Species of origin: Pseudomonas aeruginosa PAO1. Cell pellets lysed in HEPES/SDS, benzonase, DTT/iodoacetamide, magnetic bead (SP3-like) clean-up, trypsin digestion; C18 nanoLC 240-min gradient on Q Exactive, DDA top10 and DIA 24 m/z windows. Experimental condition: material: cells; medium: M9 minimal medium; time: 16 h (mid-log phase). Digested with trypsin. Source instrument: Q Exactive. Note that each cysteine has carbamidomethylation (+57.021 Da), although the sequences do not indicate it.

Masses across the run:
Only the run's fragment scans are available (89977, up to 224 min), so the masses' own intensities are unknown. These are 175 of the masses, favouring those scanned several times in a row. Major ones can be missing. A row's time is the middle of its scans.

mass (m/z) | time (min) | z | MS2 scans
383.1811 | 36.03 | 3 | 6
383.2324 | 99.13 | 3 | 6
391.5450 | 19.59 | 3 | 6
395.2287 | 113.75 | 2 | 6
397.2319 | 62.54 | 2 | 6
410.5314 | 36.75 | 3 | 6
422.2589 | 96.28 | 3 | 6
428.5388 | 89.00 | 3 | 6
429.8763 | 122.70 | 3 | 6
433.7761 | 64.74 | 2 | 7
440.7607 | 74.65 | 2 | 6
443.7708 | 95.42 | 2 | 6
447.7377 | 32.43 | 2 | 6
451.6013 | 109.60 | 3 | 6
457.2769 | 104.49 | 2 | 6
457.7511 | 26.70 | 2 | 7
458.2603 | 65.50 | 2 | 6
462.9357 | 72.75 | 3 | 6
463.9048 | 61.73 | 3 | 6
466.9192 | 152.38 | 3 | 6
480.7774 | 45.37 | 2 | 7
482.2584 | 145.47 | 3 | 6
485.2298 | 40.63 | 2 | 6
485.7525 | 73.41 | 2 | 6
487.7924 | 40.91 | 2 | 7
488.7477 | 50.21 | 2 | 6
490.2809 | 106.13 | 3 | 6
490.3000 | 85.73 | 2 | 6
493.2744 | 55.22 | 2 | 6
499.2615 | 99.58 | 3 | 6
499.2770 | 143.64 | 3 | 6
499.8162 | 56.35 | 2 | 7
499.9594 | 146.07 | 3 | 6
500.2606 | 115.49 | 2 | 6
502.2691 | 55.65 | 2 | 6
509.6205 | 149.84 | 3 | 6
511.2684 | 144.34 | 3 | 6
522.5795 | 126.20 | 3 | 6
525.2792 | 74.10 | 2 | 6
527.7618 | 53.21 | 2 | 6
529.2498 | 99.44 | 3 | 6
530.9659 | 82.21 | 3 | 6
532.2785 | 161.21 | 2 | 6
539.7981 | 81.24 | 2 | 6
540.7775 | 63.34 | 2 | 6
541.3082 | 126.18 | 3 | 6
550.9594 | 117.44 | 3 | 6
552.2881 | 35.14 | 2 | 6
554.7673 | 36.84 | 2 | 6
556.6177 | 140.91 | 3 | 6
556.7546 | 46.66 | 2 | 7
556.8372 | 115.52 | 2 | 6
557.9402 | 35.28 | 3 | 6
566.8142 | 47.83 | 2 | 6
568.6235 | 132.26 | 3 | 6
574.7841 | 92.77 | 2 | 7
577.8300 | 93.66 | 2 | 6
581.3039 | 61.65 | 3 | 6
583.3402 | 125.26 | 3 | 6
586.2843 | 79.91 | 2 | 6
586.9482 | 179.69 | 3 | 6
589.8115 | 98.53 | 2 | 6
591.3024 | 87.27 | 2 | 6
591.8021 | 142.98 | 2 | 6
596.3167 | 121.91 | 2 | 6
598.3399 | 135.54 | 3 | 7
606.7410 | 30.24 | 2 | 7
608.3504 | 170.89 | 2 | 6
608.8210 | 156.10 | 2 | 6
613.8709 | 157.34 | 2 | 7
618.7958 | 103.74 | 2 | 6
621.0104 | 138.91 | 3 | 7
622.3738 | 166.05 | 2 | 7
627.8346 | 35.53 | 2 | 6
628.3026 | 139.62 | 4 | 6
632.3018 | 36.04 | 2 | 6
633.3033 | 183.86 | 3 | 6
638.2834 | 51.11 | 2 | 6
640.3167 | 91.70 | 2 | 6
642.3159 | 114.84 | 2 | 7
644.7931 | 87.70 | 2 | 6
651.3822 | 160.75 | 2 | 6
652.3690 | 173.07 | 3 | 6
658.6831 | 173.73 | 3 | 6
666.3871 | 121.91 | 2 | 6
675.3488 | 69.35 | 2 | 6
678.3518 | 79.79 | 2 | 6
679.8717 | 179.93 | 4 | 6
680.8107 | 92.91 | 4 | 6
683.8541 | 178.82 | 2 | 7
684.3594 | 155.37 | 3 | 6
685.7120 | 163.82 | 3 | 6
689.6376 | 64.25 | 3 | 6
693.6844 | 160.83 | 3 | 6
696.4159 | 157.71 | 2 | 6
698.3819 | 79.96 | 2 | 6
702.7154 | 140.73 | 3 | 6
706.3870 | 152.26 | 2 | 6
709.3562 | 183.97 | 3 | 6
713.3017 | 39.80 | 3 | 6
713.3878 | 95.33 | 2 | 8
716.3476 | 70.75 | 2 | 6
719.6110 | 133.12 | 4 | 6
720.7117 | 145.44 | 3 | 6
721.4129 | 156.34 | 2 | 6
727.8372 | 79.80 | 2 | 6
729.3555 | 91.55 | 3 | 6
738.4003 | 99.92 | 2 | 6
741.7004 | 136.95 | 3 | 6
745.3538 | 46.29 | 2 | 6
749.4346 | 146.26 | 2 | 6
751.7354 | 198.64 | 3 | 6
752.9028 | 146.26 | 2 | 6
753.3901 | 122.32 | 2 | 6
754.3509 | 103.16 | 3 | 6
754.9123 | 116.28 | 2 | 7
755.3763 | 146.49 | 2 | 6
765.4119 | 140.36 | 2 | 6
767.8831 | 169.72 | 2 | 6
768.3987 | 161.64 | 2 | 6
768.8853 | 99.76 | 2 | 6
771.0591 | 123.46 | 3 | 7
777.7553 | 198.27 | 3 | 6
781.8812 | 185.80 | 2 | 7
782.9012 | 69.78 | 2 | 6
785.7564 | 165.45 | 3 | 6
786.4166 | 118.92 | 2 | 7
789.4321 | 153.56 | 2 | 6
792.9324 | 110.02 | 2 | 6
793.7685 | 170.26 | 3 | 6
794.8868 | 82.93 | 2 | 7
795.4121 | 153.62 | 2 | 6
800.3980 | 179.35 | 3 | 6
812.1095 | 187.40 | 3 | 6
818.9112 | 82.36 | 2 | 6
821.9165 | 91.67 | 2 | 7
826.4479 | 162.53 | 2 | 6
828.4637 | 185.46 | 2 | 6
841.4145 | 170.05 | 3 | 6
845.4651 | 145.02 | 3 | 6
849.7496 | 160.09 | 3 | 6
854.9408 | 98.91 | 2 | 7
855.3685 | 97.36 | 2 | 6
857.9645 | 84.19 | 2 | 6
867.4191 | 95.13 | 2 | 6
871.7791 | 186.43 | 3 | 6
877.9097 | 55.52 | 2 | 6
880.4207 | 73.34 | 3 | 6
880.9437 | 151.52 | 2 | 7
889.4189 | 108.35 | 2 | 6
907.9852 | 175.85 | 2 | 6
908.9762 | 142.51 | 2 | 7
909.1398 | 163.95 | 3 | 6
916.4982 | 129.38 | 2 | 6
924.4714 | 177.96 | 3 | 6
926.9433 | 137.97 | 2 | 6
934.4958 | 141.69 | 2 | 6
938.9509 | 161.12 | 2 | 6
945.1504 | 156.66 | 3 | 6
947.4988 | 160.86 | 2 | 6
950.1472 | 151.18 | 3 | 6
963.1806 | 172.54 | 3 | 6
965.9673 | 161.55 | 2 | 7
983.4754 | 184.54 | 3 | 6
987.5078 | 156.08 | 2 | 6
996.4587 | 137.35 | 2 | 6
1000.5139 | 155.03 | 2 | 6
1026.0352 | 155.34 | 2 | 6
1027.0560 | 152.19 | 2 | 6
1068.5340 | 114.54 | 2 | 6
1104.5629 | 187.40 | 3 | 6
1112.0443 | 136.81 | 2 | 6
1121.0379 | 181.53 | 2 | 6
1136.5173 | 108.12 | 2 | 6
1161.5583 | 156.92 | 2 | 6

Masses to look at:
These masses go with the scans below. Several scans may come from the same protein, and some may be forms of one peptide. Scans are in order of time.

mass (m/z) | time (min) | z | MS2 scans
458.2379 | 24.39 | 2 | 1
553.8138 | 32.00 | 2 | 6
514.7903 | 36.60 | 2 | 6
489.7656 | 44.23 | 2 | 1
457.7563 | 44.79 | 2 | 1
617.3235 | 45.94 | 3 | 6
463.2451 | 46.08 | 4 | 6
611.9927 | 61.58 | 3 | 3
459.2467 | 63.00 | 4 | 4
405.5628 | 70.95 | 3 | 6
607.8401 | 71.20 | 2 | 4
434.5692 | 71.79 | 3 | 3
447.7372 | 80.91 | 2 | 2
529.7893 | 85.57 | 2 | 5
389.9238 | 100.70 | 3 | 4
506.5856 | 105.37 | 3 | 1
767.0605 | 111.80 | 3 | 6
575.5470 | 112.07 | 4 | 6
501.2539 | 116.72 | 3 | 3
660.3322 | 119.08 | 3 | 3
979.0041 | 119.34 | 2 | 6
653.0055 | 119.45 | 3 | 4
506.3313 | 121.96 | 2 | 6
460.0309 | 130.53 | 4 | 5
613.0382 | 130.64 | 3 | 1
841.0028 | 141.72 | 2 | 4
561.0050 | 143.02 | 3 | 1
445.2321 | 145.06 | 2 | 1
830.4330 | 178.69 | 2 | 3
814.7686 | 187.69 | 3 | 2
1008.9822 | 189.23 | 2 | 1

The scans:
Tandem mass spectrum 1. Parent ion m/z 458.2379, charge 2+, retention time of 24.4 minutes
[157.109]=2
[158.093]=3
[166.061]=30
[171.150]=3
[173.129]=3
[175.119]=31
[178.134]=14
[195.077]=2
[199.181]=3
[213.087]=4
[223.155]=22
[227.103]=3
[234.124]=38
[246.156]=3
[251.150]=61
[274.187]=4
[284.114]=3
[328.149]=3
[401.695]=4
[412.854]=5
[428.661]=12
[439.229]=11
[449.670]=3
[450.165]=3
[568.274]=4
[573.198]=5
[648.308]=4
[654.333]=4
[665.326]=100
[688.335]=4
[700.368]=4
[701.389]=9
Proposed peptides:
  LHPETYR: 0.99
Peak annotations: 157.109 = y1-H2O; 158.093 = y1-NH3; 175.119 = y1; 223.155 = a2; 227.103 = int. PE; 251.150 = b2; 328.149 = int. PET; 401.695 = y6²⁺; 439.229 = y3; 568.274 = y4; 665.326 = y5

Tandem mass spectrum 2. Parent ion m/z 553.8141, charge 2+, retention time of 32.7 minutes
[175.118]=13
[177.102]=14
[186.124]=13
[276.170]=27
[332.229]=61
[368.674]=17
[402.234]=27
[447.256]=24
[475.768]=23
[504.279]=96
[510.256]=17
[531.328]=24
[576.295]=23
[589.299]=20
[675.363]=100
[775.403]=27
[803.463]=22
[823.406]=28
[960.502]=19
Proposed peptides:
  VGFKVEDGKK: 0.99
Peak annotations: 186.124 = int. GK; 276.170 = a3; 332.229 = y3; 402.234 = y7²⁺; 447.256 = y4; 475.768 = y8²⁺; 504.279 = y9²⁺; 531.328 = b5; 576.295 = y5; 675.363 = y6; 775.403 = b7; 803.463 = y7

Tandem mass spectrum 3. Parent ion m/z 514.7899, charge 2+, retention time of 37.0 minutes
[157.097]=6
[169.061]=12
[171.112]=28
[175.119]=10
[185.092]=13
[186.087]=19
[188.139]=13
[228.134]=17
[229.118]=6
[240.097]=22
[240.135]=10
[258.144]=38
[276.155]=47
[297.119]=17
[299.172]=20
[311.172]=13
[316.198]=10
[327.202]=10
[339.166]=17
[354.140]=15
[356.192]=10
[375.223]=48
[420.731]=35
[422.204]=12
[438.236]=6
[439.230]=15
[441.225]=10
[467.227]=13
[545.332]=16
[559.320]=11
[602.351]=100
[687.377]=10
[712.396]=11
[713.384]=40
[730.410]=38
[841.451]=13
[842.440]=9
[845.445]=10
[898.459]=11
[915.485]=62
Proposed peptides:
  LGQQGGIVEK: 0.99
Peak annotations: 171.112 = b2; 186.087 = int. GQ; 228.134 = int. GGI; 229.118 = int. VE; 258.144 = y2-H2O; 276.155 = y2; 299.172 = b3; 327.202 = int. GGIV; 356.192 = int. QGGI; 375.223 = y3; 420.731 = y8-H2O²⁺; 467.227 = b5-NH3; 545.332 = y5; 602.351 = y6; 712.396 = y7-H2O; 713.384 = y7-NH3; 730.410 = y7; 841.451 = y8-NH3; 898.459 = y9-NH3; 915.485 = y9

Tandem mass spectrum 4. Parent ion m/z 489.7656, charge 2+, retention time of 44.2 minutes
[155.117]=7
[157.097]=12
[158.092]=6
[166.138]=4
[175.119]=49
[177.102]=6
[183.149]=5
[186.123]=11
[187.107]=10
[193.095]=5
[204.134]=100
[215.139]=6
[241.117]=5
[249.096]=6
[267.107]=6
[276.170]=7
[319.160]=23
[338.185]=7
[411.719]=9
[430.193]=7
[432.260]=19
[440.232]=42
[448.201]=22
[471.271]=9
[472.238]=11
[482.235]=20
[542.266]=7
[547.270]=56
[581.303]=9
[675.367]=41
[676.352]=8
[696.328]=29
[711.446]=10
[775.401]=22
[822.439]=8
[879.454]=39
Compared with scan 2, the neutral mass is about 128.10 Da lighter. Recurring here: that scan's b7. Moved by the same mass: that scan's y3 to 204.134 (y2 here), y4 to 319.160 (y3 here), y5 to 448.201 (y4 here), y6 to 547.270 (y5 here), y7 to 675.367 (y6 here).
Proposed peptides:
  VGFKVEDGK: 0.99
Peak annotations: 157.097 = b2; 186.123 = y2-H2O; 187.107 = y2-NH3; 204.134 = y2; 276.170 = a3; 319.160 = y3; 338.185 = y6²⁺; 411.719 = y7²⁺; 430.193 = y4-H2O; 432.260 = b4; 440.232 = y8²⁺; 448.201 = y4; 472.238 = int. KVED; 547.270 = y5; 675.367 = y6; 775.401 = b7; 822.439 = y7; 879.454 = y8

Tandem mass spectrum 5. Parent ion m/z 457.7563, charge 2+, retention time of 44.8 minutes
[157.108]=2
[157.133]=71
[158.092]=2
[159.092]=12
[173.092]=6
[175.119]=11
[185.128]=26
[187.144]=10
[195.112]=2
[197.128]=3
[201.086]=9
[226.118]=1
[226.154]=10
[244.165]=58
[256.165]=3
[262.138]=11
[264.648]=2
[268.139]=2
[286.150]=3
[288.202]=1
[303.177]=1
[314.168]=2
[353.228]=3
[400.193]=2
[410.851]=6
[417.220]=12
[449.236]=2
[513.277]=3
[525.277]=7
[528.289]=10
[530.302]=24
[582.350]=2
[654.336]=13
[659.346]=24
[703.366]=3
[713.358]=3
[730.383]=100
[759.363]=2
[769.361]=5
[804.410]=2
Proposed peptides:
  AIAELNQR: 0.99
Peak annotations: 157.108 = y1-H2O; 157.133 = a2; 158.092 = y1-NH3; 173.092 = int. AE-CO; 175.119 = y1; 185.128 = b2; 201.086 = int. AE; 256.165 = b3; 286.150 = y2-NH3; 303.177 = y2; 314.168 = int. IAE; 400.193 = y3-NH3; 417.220 = y3; 513.277 = y4-NH3; 530.302 = y4; 659.346 = y5; 713.358 = y6-NH3; 730.383 = y6

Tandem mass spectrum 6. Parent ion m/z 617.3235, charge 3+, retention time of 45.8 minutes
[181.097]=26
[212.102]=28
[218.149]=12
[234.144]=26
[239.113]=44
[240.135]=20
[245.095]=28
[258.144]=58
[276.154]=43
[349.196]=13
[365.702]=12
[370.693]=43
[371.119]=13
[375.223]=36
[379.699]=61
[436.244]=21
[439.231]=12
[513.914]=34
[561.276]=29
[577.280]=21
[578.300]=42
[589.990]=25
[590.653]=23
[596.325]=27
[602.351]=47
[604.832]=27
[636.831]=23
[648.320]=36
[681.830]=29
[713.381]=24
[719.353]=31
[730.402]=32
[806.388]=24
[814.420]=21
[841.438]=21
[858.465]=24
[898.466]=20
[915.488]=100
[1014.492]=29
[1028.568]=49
Relative to scan 3, the neutral mass is about 821.38 Da heavier. Recurring here: that scan's y2, y3, y6, y7 and y9.
Proposed peptides:
  HTKPNPM(ox)LGQQGGIVEK: 0.99
Peak annotations: 212.102 = int. PN; 239.113 = b2; 245.095 = int. PM(ox); 258.144 = y2-H2O; 276.154 = y2; 349.196 = b3-H2O; 375.223 = y3; 561.276 = b5-NH3; 578.300 = b5; 602.351 = y6; 604.832 = y12-CH4SO²⁺; 636.831 = y12²⁺; 681.830 = b13²⁺; 713.381 = y7-NH3; 730.402 = y7; 841.438 = y8-NH3; 858.465 = y8; 898.466 = y9-NH3; 915.488 = y9; 1028.568 = y10

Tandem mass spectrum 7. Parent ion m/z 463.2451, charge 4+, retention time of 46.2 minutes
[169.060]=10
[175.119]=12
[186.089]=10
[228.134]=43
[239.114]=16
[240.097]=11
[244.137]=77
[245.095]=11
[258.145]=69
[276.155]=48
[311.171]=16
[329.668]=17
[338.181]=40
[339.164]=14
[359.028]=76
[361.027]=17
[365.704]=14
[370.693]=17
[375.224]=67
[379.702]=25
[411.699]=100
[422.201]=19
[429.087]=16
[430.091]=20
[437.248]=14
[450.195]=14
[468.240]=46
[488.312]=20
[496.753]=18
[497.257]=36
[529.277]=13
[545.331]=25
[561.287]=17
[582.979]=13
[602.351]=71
The same neutral mass as scan 6, at another charge and at about the same time. Recurring here: scan 6's b2, y2, y3 and y6.
Proposed peptides:
  HTKPNPM(ox)LGQQGGIVEK: 0.99
Peak annotations: 186.089 = int. GQ; 228.134 = int. GGI; 239.114 = b2; 245.095 = int. PM(ox); 258.145 = y2-H2O; 276.155 = y2; 329.668 = b6-NH3²⁺; 338.181 = b6²⁺; 365.704 = y7²⁺; 375.224 = y3; 411.699 = b7²⁺; 437.248 = int. KPNP; 468.240 = b8²⁺; 488.312 = y4; 496.753 = b9²⁺; 545.331 = y5; 602.351 = y6

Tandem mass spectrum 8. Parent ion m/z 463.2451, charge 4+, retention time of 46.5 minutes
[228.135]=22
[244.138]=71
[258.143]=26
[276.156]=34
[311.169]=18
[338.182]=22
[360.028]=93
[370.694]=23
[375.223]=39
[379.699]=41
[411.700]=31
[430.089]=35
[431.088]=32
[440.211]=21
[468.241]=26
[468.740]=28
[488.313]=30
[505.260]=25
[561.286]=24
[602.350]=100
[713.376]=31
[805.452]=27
The same precursor as scan 7 and at about the same time. The peaks in common include that scan's b6²⁺, b7²⁺, b8²⁺, y2, y3, y4 and y6.
Proposed peptides:
  HTKPNPM(ox)LGQQGGIVEK: 0.90
Peak annotations: 228.135 = int. GGI; 258.143 = y2-H2O; 276.156 = y2; 338.182 = b6²⁺; 375.223 = y3; 411.700 = b7²⁺; 468.241 = b8²⁺; 468.740 = b8²⁺+i; 488.313 = y4; 602.350 = y6; 713.376 = y7-NH3

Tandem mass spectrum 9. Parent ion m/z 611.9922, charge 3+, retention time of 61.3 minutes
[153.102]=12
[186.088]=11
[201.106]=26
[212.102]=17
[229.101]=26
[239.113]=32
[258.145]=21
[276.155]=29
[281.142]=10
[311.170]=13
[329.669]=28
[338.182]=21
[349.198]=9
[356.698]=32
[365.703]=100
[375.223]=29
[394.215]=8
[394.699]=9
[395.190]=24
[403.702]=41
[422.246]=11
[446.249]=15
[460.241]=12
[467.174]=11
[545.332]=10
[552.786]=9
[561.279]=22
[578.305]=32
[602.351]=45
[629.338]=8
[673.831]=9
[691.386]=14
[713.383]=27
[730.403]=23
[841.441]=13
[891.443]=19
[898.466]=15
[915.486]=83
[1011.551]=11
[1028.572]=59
Relative to scan 6, this peptide measures about 15.99 Da lighter. The peaks in common include scan 6's b2, b5, y2, y3, y6, y7, y9 and y10. Moved by the same mass, divided by the ion's charge: scan 6's b13²⁺ to 673.831.
Proposed peptides:
  HTKPNPMLGQQGGIVEK: 0.99
Peak annotations: 186.088 = int. GQ; 201.106 = int. PM-CO; 212.102 = int. PN; 229.101 = int. PM; 239.113 = b2; 258.145 = y2-H2O; 276.155 = y2; 281.142 = b5-NH3²⁺; 329.669 = b6-NH3²⁺; 338.182 = b6²⁺; 349.198 = b3-H2O; 356.698 = y7-H2O²⁺; 365.703 = y7²⁺; 375.223 = y3; 394.699 = b7-H2O²⁺; 395.190 = b7-NH3²⁺; 403.702 = b7²⁺; 446.249 = b4-H2O; 460.241 = b8²⁺; 545.332 = y5; 552.786 = b10²⁺; 561.279 = b5-NH3; 578.305 = b5; 602.351 = y6; 673.831 = b13²⁺; 713.383 = y7-NH3; 730.403 = y7; 841.441 = y8-NH3; 898.466 = y9-NH3; 915.486 = y9; 1011.551 = y10-NH3; 1028.572 = y10

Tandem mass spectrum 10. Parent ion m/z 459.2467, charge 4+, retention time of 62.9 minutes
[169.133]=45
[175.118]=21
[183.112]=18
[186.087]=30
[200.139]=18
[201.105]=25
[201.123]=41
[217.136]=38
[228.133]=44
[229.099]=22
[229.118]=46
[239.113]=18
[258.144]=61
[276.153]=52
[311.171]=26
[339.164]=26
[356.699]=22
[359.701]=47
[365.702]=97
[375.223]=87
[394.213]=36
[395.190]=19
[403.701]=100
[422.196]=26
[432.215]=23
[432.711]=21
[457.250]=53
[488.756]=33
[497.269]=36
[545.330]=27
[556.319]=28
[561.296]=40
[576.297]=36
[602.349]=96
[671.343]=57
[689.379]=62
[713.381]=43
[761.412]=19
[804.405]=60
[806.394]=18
The same neutral mass as scan 9, at another charge, but 2 min later. Shared peaks include that scan's b2, b7²⁺, y2, y3, y5, y6 and y7²⁺.
Proposed peptides:
  HTKPNPMLGQQGGIVEK: 0.99
Peak annotations: 186.087 = int. GQ; 201.105 = int. PM-CO; 201.123 = int. VE-CO; 228.133 = int. GGI; 229.099 = int. PM; 229.118 = int. VE; 239.113 = b2; 258.144 = y2-H2O; 276.153 = y2; 356.699 = y7-H2O²⁺; 365.702 = y7²⁺; 375.223 = y3; 395.190 = b7-NH3²⁺; 403.701 = b7²⁺; 488.756 = b9²⁺; 545.330 = y5; 602.349 = y6; 713.381 = y7-NH3; 806.394 = b7

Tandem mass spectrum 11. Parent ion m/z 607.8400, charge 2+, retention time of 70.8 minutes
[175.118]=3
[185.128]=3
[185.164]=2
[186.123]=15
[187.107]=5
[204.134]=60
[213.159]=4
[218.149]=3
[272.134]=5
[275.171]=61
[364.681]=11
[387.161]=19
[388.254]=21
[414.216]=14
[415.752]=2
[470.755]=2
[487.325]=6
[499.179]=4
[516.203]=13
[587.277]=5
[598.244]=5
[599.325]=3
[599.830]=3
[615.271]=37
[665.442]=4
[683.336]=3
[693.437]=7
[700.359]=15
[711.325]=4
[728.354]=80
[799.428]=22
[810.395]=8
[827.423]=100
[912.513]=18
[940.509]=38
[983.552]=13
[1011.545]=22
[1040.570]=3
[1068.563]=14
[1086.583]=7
Proposed peptides:
  RDDEVIVIAGK: 0.99
Peak annotations: 185.128 = int. IA; 185.164 = int. VI-CO; 186.123 = y2-H2O; 187.107 = y2-NH3; 204.134 = y2; 213.159 = int. VI; 272.134 = b2; 275.171 = y3; 364.681 = b6²⁺; 387.161 = b3; 388.254 = y4; 414.216 = b7²⁺; 470.755 = b8²⁺; 487.325 = y5; 499.179 = b4-NH3; 516.203 = b4; 587.277 = a5; 598.244 = b5-NH3; 599.325 = parent-NH3²⁺; 599.830 = parent-NH3²⁺+i; 615.271 = b5; 700.359 = a6; 711.325 = b6-NH3; 728.354 = b6; 799.428 = a7; 810.395 = b7-NH3; 827.423 = b7; 912.513 = a8; 940.509 = b8; 983.552 = a9; 1011.545 = b9; 1040.570 = a10; 1068.563 = b10

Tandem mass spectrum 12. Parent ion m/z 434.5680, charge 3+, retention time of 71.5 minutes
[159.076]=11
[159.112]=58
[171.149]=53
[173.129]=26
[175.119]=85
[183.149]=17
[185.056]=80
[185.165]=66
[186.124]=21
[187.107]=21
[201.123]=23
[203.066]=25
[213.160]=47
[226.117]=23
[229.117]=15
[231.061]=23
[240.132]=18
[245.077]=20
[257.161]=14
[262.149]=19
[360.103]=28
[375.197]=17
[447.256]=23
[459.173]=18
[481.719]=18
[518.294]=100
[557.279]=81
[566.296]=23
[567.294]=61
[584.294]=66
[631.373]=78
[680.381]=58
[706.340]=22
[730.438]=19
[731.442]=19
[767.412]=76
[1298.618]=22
Proposed peptides:
  DDEVIVIAGKDK: 0.99
Peak annotations: 187.107 = y3-NH3²⁺; 203.066 = a2; 231.061 = b2; 257.161 = int. AGK; 360.103 = b3; 447.256 = y4; 459.173 = b4; 518.294 = y5; 631.373 = y6

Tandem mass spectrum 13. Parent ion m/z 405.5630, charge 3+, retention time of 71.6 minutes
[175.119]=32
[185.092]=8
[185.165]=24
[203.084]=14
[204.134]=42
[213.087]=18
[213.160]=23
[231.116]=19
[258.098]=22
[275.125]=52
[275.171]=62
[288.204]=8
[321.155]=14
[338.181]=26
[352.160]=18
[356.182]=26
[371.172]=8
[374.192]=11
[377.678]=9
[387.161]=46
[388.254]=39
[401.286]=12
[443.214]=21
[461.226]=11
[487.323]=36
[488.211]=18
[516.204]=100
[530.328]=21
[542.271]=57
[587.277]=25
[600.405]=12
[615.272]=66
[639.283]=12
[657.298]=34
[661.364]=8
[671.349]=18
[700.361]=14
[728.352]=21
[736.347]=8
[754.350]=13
The same neutral mass as scan 11, at another charge. The peaks in common include scan 11's b3, b4, b5, b6, y2, y3, y4 and y5.
Proposed peptides:
  RDDEVIVIAGK: 0.99
Peak annotations: 185.165 = int. VI-CO; 204.134 = y2; 213.160 = int. VI; 275.171 = y3; 387.161 = b3; 388.254 = y4; 487.323 = y5; 488.211 = a4; 516.204 = b4; 587.277 = a5; 600.405 = y6; 615.272 = b5; 700.361 = a6; 728.352 = b6
Probably mixed in: HHVSPDGFYR [z=3] - 175.119 = y1; 275.125 = b2; 338.181 = y2; 374.192 = b3; 461.226 = b4; 542.271 = y4; 657.298 = y5; 754.350 = y6

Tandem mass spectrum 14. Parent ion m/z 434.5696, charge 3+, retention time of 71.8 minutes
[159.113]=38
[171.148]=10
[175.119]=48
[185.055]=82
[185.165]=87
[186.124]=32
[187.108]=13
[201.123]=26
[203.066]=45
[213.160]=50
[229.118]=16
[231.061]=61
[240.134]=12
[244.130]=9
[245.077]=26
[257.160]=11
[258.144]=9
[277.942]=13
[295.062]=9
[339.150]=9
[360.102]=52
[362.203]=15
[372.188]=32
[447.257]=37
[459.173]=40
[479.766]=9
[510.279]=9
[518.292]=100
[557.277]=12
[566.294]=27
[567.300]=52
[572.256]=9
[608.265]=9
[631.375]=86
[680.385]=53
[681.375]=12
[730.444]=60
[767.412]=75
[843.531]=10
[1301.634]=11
The same precursor as scan 12 and at about the same time. The peaks in common include scan 12's b2, b3, b4, y4, y5 and y6.
Proposed peptides:
  DDEVIVIAGKDK: 0.99
Peak annotations: 187.108 = y3-NH3²⁺; 203.066 = a2; 231.061 = b2; 244.130 = y2-H2O; 257.160 = int. AGK; 360.102 = b3; 372.188 = int. AGKD; 447.257 = y4; 459.173 = b4; 518.292 = y5; 572.256 = b5; 631.375 = y6; 730.444 = y7; 843.531 = y8

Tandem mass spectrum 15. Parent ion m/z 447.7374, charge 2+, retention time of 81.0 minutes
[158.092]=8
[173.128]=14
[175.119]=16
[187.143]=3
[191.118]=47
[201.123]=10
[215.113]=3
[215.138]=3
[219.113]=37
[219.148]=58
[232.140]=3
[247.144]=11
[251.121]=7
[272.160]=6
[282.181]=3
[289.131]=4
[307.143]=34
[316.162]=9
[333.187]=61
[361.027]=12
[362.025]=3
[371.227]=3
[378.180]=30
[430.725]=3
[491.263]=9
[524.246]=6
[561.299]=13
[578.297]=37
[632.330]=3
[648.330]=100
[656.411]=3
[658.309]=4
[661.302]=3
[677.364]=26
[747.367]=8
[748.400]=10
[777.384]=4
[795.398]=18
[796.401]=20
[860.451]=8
Proposed peptides:
  VFSLDTGR: 0.99
Peak annotations: 158.092 = y1-NH3; 173.128 = int. SL-CO; 175.119 = y1; 201.123 = int. SL; 215.113 = y2-NH3; 219.148 = a2; 232.140 = y2; 247.144 = b2; 316.162 = b3-H2O; 333.187 = y3; 561.299 = y5; 648.330 = y6; 777.384 = y7-H2O; 795.398 = y7

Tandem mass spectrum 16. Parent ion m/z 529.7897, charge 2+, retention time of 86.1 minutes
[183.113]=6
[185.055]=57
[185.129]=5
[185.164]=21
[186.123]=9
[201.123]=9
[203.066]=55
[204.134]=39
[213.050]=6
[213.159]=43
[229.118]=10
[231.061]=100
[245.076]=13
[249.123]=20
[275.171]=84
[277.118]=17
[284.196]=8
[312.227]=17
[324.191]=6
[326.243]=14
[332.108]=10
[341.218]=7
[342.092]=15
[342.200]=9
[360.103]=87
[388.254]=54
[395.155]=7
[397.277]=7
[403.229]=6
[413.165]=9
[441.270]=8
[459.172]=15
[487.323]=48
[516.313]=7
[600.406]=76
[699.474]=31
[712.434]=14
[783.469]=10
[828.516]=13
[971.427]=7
Compared with scan 11, the neutral mass is about 156.10 Da lighter. Recurring here: scan 11's y2, y3, y4 and y5. Shifted by that mass: that scan's b3 to 231.061 (b2 here), b4 to 360.103 (b3 here), b5 to 459.172 (b4 here).
Proposed peptides:
  DDEVIVIAGK: 0.99
Peak annotations: 185.129 = int. IA; 185.164 = int. VI-CO; 186.123 = y2-H2O; 201.123 = int. EV-CO; 203.066 = a2; 204.134 = y2; 213.050 = b2-H2O; 213.159 = int. VI; 229.118 = int. EV; 231.061 = b2; 245.076 = int. DE; 275.171 = y3; 284.196 = int. VIA; 312.227 = int. VIV; 324.191 = int. EVI-H2O; 326.243 = int. IVI; 332.108 = a3; 341.218 = int. VIAG; 342.092 = b3-H2O; 342.200 = int. EVI; 360.103 = b3; 388.254 = y4; 397.277 = int. IVIA; 441.270 = int. EVIV; 459.172 = b4; 487.323 = y5; 600.406 = y6; 699.474 = y7; 828.516 = y8

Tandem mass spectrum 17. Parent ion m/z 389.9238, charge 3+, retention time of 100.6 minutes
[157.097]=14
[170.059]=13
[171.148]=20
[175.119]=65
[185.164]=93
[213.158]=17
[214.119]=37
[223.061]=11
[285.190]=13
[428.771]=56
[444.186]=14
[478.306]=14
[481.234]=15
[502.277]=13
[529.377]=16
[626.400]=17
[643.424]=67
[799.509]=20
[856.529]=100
Proposed peptides:
  LVVGGVNLIKR: 0.99
Peak annotations: 157.097 = int. VG; 175.119 = y1; 185.164 = a2; 213.158 = b2; 214.119 = int. VN; 428.771 = y8²⁺; 478.306 = y9²⁺; 529.377 = y4; 626.400 = y5-NH3; 643.424 = y5; 799.509 = y7; 856.529 = y8

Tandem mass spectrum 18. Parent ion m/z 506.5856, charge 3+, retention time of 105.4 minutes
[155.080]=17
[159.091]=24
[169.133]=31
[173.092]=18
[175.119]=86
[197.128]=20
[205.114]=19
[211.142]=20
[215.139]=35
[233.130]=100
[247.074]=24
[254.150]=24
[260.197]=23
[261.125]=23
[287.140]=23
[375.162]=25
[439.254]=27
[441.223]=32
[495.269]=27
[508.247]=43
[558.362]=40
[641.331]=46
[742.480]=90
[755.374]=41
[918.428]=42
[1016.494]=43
Proposed peptides:
  M(ox)LELPYNSLHER: 0.99
Peak annotations: 175.119 = y1; 197.128 = b2-CH4SO; 211.142 = int. LP; 233.130 = a2; 261.125 = b2; 375.162 = int. PYN; 439.254 = b4-CH4SO; 441.223 = y3; 508.247 = y8²⁺; 641.331 = y5; 755.374 = y6; 918.428 = y7

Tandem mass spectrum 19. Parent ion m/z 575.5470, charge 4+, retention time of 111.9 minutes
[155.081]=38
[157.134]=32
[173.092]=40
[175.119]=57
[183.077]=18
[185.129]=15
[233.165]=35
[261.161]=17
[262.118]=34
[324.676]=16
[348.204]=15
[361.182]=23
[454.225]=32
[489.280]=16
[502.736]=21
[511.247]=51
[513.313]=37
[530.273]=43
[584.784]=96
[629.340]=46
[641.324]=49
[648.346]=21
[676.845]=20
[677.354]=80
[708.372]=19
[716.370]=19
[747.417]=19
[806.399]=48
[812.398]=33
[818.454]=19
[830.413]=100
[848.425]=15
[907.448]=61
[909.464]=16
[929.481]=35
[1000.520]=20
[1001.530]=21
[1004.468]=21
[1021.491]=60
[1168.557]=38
Proposed peptides:
  EAPLHVSNVAIFNTETSKADR: 0.99
Peak annotations: 157.134 = int. AI-CO; 173.092 = a2; 175.119 = y1; 183.077 = b2-H2O; 185.129 = int. AI; 233.165 = int. IF-CO; 261.161 = int. IF; 262.118 = int. FN; 348.204 = int. PLH; 361.182 = y3; 454.225 = y8²⁺; 489.280 = y4; 502.736 = y9-NH3²⁺; 511.247 = y9²⁺; 530.273 = b5-H2O; 584.784 = y10²⁺; 629.340 = b6-H2O; 641.324 = y11²⁺; 648.346 = int. PLHVSN; 676.845 = y12²⁺; 677.354 = y6; 716.370 = b7-H2O; 806.399 = y7; 830.413 = b8-H2O; 848.425 = b8; 907.448 = y8; 929.481 = b9-H2O; 1000.520 = b10-H2O; 1001.530 = y18²⁺; 1004.468 = y9-NH3; 1021.491 = y9; 1168.557 = y10

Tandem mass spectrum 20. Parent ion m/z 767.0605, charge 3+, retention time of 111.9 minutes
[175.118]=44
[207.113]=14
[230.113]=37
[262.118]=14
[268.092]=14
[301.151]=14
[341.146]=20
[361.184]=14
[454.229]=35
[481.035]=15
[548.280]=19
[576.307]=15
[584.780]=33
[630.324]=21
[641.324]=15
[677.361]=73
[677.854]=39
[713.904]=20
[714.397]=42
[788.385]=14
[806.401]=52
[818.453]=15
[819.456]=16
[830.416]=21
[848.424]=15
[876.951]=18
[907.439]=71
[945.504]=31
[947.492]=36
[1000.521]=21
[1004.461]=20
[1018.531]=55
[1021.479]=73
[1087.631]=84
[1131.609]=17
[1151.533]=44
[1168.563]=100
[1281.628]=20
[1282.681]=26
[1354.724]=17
Same neutral mass as scan 19, at another charge and at about the same time. The peaks in common include that scan's y6, y7, y8, y8²⁺, y9, y10, y10²⁺ and y11²⁺.
Proposed peptides:
  EAPLHVSNVAIFNTETSKADR: 0.99
Peak annotations: 175.118 = y1; 262.118 = int. FN; 301.151 = int. VSN; 361.184 = y3; 454.229 = y8²⁺; 548.280 = b5; 576.307 = y5; 584.780 = y10²⁺; 641.324 = y11²⁺; 677.361 = y6; 788.385 = y7-H2O; 806.401 = y7; 830.416 = b8-H2O; 848.424 = b8; 907.439 = y8; 947.492 = b9; 1000.521 = b10-H2O; 1004.461 = y9-NH3; 1018.531 = b10; 1021.479 = y9; 1131.609 = b11; 1151.533 = y10-NH3; 1168.563 = y10; 1281.628 = y11

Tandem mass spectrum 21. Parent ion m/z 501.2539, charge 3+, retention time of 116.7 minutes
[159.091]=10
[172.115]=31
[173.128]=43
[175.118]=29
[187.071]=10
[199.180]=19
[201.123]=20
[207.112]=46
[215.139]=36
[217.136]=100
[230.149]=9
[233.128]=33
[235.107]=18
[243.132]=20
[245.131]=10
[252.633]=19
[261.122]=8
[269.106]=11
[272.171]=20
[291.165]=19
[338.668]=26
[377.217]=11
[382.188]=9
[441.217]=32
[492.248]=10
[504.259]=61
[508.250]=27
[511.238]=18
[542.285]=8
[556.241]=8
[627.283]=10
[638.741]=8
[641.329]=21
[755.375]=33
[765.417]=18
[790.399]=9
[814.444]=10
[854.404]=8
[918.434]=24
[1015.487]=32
Against scan 18, this peptide measures about 16.00 Da lighter. Shared peaks include that scan's y1, y3, y5, y6, y7 and y8²⁺. Shifted by that mass: that scan's b2 to 245.131.
Proposed peptides:
  MLELPYNSLHER: 0.99
Peak annotations: 175.118 = y1; 217.136 = a2; 245.131 = b2; 441.217 = y3; 508.250 = y8²⁺; 641.329 = y5; 755.375 = y6; 918.434 = y7; 1015.487 = y8

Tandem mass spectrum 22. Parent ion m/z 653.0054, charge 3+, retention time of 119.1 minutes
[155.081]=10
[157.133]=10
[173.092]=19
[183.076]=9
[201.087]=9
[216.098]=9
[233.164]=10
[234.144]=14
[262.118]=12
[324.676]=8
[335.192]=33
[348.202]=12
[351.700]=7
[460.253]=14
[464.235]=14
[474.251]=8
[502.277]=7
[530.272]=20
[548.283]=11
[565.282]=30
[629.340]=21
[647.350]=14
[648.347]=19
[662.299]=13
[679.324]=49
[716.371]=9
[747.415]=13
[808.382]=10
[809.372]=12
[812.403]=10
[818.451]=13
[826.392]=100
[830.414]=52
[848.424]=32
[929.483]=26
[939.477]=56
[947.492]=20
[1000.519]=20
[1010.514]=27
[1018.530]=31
Against scan 19, the neutral mass is about 342.16 Da lighter. Shared peaks include scan 19's b8. Moved by the same mass: scan 19's y6 to 335.192 (y3 here), y7 to 464.235 (y4 here), y8 to 565.282 (y5 here), y9 to 679.324 (y6 here), y10 to 826.392 (y7 here).
Proposed peptides:
  EAPLHVSNVAIFNTETSK: 0.99
Peak annotations: 173.092 = a2; 183.076 = b2-H2O; 201.087 = b2; 216.098 = int. NT; 234.144 = y2; 262.118 = int. FN; 335.192 = y3; 348.202 = int. PLH; 464.235 = y4; 474.251 = b9²⁺; 530.272 = b5-H2O; 548.283 = b5; 565.282 = y5; 629.340 = b6-H2O; 647.350 = b6; 648.347 = int. PLHVSN; 662.299 = y6-NH3; 679.324 = y6; 716.371 = b7-H2O; 808.382 = y7-H2O; 809.372 = y7-NH3; 826.392 = y7; 830.414 = b8-H2O; 848.424 = b8; 929.483 = b9-H2O; 939.477 = y8; 947.492 = b9; 1000.519 = b10-H2O; 1010.514 = y9; 1018.530 = b10

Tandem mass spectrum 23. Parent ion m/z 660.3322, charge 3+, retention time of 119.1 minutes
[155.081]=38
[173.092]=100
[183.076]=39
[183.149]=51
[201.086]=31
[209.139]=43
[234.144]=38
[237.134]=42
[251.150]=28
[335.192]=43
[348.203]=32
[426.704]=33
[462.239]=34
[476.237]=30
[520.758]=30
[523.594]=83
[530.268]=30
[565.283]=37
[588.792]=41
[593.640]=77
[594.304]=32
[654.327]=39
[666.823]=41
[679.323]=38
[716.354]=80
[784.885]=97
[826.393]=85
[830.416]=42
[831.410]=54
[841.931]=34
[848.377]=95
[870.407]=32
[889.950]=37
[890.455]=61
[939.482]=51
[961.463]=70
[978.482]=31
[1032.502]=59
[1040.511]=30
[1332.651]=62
Proposed peptides: unidentified

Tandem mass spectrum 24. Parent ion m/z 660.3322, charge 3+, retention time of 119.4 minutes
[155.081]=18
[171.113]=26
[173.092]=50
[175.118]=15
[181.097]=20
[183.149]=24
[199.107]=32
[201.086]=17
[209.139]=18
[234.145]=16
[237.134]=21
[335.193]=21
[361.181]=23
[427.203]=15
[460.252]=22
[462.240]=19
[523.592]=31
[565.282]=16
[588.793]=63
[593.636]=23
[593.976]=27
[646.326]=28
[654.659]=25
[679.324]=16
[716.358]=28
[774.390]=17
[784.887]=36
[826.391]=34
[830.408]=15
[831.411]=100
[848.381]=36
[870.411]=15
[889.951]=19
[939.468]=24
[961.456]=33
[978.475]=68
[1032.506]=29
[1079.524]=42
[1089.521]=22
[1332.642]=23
Proposed peptides: unknown

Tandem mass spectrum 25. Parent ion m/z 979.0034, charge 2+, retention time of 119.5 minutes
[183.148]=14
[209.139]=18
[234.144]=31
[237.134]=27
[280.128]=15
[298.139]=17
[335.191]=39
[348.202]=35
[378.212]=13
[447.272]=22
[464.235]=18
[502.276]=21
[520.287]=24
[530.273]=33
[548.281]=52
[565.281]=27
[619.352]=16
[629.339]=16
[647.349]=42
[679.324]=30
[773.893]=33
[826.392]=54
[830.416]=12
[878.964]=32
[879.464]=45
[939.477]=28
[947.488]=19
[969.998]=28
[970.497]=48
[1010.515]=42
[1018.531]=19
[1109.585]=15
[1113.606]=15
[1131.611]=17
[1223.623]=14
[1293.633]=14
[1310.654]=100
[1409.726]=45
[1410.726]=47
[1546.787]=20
The same neutral mass as scan 22, at another charge and at about the same time. Shared peaks include that scan's y2, y3, y4, y5, y6, y7, y8 and y9.
Proposed peptides:
  EAPLHVSNVAIFNTETSK: 0.99
Peak annotations: 209.139 = int. HV-CO; 234.144 = y2; 237.134 = int. HV; 280.128 = b3-H2O; 298.139 = b3; 335.191 = y3; 348.202 = int. PLH; 447.272 = int. PLHV; 464.235 = y4; 520.287 = a5; 530.273 = b5-H2O; 548.281 = b5; 565.281 = y5; 619.352 = a6; 629.339 = b6-H2O; 647.349 = b6; 679.324 = y6; 773.893 = y14²⁺; 826.392 = y7; 830.416 = b8-H2O; 878.964 = y16²⁺; 879.464 = y16²⁺+i; 939.477 = y8; 947.488 = b9; 969.998 = parent-H2O²⁺; 970.497 = parent-NH3²⁺; 1010.515 = y9; 1018.531 = b10; 1109.585 = y10; 1113.606 = b11-H2O; 1131.611 = b11; 1223.623 = y11; 1293.633 = y12-NH3; 1310.654 = y12; 1409.726 = y13; 1410.726 = y13+i; 1546.787 = y14

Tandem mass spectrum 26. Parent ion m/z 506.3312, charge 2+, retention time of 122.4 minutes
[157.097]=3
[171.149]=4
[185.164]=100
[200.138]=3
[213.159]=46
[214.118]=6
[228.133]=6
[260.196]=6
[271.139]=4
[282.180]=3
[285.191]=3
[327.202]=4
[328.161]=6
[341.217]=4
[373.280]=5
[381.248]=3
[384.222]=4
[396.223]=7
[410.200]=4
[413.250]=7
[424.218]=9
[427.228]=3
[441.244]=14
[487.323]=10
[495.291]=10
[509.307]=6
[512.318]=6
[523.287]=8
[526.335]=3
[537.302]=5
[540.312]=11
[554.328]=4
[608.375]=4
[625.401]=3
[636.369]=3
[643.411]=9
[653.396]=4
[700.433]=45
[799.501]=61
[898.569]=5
Compared with scan 17, this peptide measures about 156.10 Da lighter. Shared peaks include scan 17's b2. Moved by the same mass: scan 17's y4 to 373.280 (y3 here), y5 to 487.323 (y4 here), y7 to 643.411 (y6 here), y8 to 700.433 (y7 here).
Proposed peptides:
  LVVGGVNLIK: 0.99
Peak annotations: 157.097 = int. VG; 185.164 = a2; 200.138 = int. NL-CO; 213.159 = b2; 214.118 = int. VN; 228.133 = int. NL; 260.196 = y2; 271.139 = int. GVN; 327.202 = int. VNL; 328.161 = int. GGVN; 341.217 = int. NLI; 373.280 = y3; 384.222 = int. GVNL; 487.323 = y4; 643.411 = y6; 700.433 = y7; 799.501 = y8; 898.569 = y9

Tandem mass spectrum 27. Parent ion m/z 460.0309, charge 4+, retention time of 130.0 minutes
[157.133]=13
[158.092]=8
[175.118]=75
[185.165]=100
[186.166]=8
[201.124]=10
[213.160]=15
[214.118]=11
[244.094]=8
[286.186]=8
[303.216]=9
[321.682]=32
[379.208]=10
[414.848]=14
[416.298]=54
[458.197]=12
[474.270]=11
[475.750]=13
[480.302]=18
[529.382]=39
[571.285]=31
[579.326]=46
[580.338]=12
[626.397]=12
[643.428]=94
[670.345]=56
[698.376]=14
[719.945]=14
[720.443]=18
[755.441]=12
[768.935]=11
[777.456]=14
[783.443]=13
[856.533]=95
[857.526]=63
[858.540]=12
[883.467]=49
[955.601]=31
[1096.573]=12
Compared with scan 17, the neutral mass is about 669.34 Da heavier. The peaks in common include that scan's y1, y4, y5 and y8.
Proposed peptides:
  VLADDRLVVGGVNLIKR: 0.99
Peak annotations: 158.092 = y1-NH3; 175.118 = y1; 185.165 = a2; 186.166 = a2+i; 213.160 = b2; 214.118 = int. VN; 286.186 = y8³⁺; 303.216 = y2; 416.298 = y3; 458.197 = int. ADDR; 480.302 = y13³⁺; 529.382 = y4; 626.397 = y5-NH3; 643.428 = y5; 670.345 = b6; 719.945 = y13²⁺; 720.443 = y13²⁺+i; 755.441 = a7; 768.935 = y14-NH3²⁺; 777.456 = y14²⁺; 783.443 = b7; 856.533 = y8; 955.601 = y9

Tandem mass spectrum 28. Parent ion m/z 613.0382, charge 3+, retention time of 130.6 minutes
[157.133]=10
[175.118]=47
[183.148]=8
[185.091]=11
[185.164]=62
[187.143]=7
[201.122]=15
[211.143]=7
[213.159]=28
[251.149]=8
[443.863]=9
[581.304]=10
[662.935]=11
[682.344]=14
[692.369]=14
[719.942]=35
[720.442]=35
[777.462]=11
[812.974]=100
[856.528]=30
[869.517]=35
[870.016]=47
Same neutral mass as scan 27, at another charge. Recurring here: that scan's b2, y1, y8, y13²⁺ and y14²⁺.
Proposed peptides:
  VLADDRLVVGGVNLIKR: 0.90
Peak annotations: 175.118 = y1; 185.164 = a2; 213.159 = b2; 719.942 = y13²⁺; 720.442 = y13²⁺+i; 777.462 = y14²⁺; 812.974 = y15²⁺; 856.528 = y8; 869.517 = y16²⁺; 870.016 = y16²⁺+i

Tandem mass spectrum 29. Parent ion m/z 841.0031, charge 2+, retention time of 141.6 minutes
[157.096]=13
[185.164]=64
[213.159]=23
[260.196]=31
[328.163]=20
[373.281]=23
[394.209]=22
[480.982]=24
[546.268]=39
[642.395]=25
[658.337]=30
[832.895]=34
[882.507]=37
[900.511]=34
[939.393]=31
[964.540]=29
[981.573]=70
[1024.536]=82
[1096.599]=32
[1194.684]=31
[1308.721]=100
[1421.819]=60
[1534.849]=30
Compared with scan 27, this peptide measures about 156.10 Da lighter. Recurring here: scan 27's b2. Shifted by that mass: that scan's y3 to 260.196 (y2 here), y4 to 373.281 (y3 here).
Proposed peptides:
  VLADDRLVVGGVNLIK: 0.90
Peak annotations: 157.096 = int. VG; 185.164 = a2; 213.159 = b2; 260.196 = y2; 328.163 = int. GGVN; 373.281 = y3; 882.507 = b8; 964.540 = b9-NH3; 981.573 = b9; 1194.684 = b12; 1308.721 = b13; 1421.819 = b14

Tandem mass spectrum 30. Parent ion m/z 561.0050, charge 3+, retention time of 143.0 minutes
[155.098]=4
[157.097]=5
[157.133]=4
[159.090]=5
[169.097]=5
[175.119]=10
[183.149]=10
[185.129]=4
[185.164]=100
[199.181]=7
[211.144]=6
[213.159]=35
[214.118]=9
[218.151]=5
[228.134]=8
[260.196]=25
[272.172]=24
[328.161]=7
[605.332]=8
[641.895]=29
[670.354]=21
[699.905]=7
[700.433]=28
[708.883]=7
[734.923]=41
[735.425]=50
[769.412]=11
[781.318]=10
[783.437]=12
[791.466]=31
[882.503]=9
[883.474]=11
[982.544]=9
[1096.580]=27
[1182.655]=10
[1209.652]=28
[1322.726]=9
Same neutral mass as scan 29, at another charge. Shared peaks include scan 29's b2, b8 and y2.
Proposed peptides:
  VLADDRLVVGGVNLIK: 0.99
Peak annotations: 157.097 = int. VG; 157.133 = int. LA-CO; 185.129 = int. LA; 185.164 = a2; 213.159 = b2; 214.118 = int. VN; 228.134 = int. NL; 260.196 = y2; 328.161 = int. GGVN; 641.895 = y12²⁺; 670.354 = b6; 700.433 = y7; 734.923 = y14²⁺; 735.425 = y14²⁺+i; 783.437 = b7; 791.466 = y15²⁺; 882.503 = b8

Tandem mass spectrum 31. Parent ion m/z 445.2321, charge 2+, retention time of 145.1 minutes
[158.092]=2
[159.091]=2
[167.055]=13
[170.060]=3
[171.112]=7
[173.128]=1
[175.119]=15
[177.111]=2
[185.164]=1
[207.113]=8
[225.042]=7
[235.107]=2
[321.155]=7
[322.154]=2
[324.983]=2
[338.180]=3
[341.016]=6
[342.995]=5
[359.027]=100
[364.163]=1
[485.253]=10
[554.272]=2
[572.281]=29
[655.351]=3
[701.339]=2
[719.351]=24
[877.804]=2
Proposed peptides:
  GLFSFYR: 0.99
Peak annotations: 158.092 = y1-NH3; 171.112 = b2; 175.119 = y1; 321.155 = y2-NH3; 338.180 = y2; 485.253 = y3; 554.272 = y4-H2O; 572.281 = y4; 701.339 = y5-H2O; 719.351 = y5

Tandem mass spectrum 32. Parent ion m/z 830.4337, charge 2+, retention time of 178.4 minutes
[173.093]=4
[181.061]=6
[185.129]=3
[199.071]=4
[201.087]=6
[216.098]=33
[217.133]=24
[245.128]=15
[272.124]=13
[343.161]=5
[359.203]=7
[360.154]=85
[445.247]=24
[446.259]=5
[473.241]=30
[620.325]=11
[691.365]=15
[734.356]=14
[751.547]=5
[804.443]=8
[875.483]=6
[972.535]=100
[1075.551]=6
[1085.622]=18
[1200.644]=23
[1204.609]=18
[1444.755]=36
Proposed peptides:
  SQPFDLPALASSLADK: 0.99
Peak annotations: 185.129 = int. AL; 199.071 = b2-NH3; 216.098 = b2; 217.133 = int. PF-CO; 245.128 = int. PF; 360.154 = int. PFD; 446.259 = y4; 473.241 = int. PFDL; 620.325 = y6; 691.365 = y7; 804.443 = y8; 875.483 = y9; 972.535 = y10; 1085.622 = y11; 1200.644 = y12; 1444.755 = y14

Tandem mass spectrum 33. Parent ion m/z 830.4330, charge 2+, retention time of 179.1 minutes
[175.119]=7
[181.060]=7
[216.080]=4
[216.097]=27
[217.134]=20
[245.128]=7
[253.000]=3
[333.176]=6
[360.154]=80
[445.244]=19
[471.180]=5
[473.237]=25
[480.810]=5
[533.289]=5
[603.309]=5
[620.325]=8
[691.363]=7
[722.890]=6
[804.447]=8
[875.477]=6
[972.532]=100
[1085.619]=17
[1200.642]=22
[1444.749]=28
Same precursor as scan 32. Shared peaks include scan 32's y6, y7, y8, y9, y10, y11, y12 and y14.
Proposed peptides:
  SQPFDLPALASSLADK: 0.99
Peak annotations: 216.097 = b2; 217.134 = int. PF-CO; 245.128 = int. PF; 333.176 = y3; 360.154 = int. PFD; 473.237 = int. PFDL; 533.289 = y5; 603.309 = y6-NH3; 620.325 = y6; 691.363 = y7; 722.890 = y14²⁺; 804.447 = y8; 875.477 = y9; 972.532 = y10; 1085.619 = y11; 1200.642 = y12; 1444.749 = y14

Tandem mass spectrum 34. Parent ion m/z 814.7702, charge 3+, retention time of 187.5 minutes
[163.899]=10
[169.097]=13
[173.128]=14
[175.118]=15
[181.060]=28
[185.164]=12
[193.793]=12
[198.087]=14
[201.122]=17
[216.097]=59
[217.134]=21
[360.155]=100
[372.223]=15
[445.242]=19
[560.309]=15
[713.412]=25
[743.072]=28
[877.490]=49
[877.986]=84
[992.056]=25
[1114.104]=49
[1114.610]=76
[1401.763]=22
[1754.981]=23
Proposed peptides:
  SQPFDLPALASSLADKSPQDILK as its M+1 isotope: 0.60
  none of these: 0.40
Peak annotations: 198.087 = b2-H2O; 216.097 = b2; 360.155 = int. PFD; 713.412 = y6; 877.490 = y17²⁺; 877.986 = y17²⁺+i; 1114.610 = y10; 1401.763 = y13

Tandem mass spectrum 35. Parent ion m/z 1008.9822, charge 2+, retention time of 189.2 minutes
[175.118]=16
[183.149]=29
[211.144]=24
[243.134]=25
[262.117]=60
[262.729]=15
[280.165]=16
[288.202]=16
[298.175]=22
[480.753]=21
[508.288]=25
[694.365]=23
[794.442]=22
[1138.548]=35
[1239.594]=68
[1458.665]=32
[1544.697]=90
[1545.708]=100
Proposed peptides:
  FNPLSSMTSEEVWGYIR as its M+1 isotope: 0.98
Peak annotations: 175.118 = y1; 183.149 = int. PL-CO; 211.144 = int. PL; 262.117 = b2; 280.165 = int. PLS-H2O; 288.202 = y2; 298.175 = int. PLS; 508.288 = y4; 694.365 = y5; 1138.548 = y9; 1239.594 = y10; 1544.697 = y13; 1545.708 = y13+i

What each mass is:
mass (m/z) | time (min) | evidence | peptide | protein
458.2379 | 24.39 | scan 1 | LHPETYR | cysH
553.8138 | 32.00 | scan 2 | VGFKVEDGKK | rplX
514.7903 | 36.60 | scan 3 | LGQQGGIVEK | rplX
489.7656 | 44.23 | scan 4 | VGFKVEDGK | rplX
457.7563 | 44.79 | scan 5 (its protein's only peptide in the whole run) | AIAELNQR | lptA (rests on one peptide)
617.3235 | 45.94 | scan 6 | HTKPNPM(ox)LGQQGGIVEK | rplX
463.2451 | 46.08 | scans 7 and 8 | HTKPNPM(ox)LGQQGGIVEK | rplX
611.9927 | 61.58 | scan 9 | HTKPNPMLGQQGGIVEK | rplX
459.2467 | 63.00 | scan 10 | HTKPNPMLGQQGGIVEK | rplX
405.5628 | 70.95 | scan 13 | RDDEVIVIAGK | rplX
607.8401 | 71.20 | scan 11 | RDDEVIVIAGK | rplX
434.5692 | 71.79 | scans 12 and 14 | DDEVIVIAGKDK | rplX
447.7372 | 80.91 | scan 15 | VFSLDTGR | cysH
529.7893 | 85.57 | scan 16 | DDEVIVIAGK | rplX
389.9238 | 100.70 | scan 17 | LVVGGVNLIKR | rplX
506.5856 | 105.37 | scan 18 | M(ox)LELPYNSLHER | cysH
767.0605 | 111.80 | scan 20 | EAPLHVSNVAIFNTETSKADR | rplX
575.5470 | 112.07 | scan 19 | EAPLHVSNVAIFNTETSKADR | rplX
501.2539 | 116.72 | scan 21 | MLELPYNSLHER | cysH
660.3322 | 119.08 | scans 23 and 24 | unassigned | -
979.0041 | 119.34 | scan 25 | EAPLHVSNVAIFNTETSK | rplX
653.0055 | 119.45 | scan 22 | EAPLHVSNVAIFNTETSK | rplX
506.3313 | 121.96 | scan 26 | LVVGGVNLIK | rplX
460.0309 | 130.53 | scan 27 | VLADDRLVVGGVNLIKR | rplX
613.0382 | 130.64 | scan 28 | VLADDRLVVGGVNLIKR | rplX
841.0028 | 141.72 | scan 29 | VLADDRLVVGGVNLIK | rplX
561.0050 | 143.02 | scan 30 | VLADDRLVVGGVNLIK | rplX
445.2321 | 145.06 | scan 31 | GLFSFYR | cysH
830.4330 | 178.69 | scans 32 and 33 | SQPFDLPALASSLADK | cysH
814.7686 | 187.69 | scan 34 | SQPFDLPALASSLADKSPQDILK as its M+1 isotope (uncertain) | cysH, if the peptide is right
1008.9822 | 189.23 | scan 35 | FNPLSSMTSEEVWGYIR as its M+1 isotope | cysH

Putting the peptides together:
- Scans 1, 15, 18, 21, 31, 32, 33 and 35: 6 peptides of Adenosine 5'-phosphosulfate reductase (cysH, O05927). These scans cover residues 25-40, 82-96, 127-133 and 193-221 of its 267 residues. Scan 34 may belong here too.
- Scans 2, 3, 4, 6, 7, 8, 9, 10, 11, 12, 13, 14, 16, 17, 19, 20, 22, 25, 26, 27, 28, 29 and 30: 13 peptides of Large ribosomal subunit protein uL24 (rplX, Q9HWE6). These scans cover residues 6-18 and 27-91 of its 104 residues.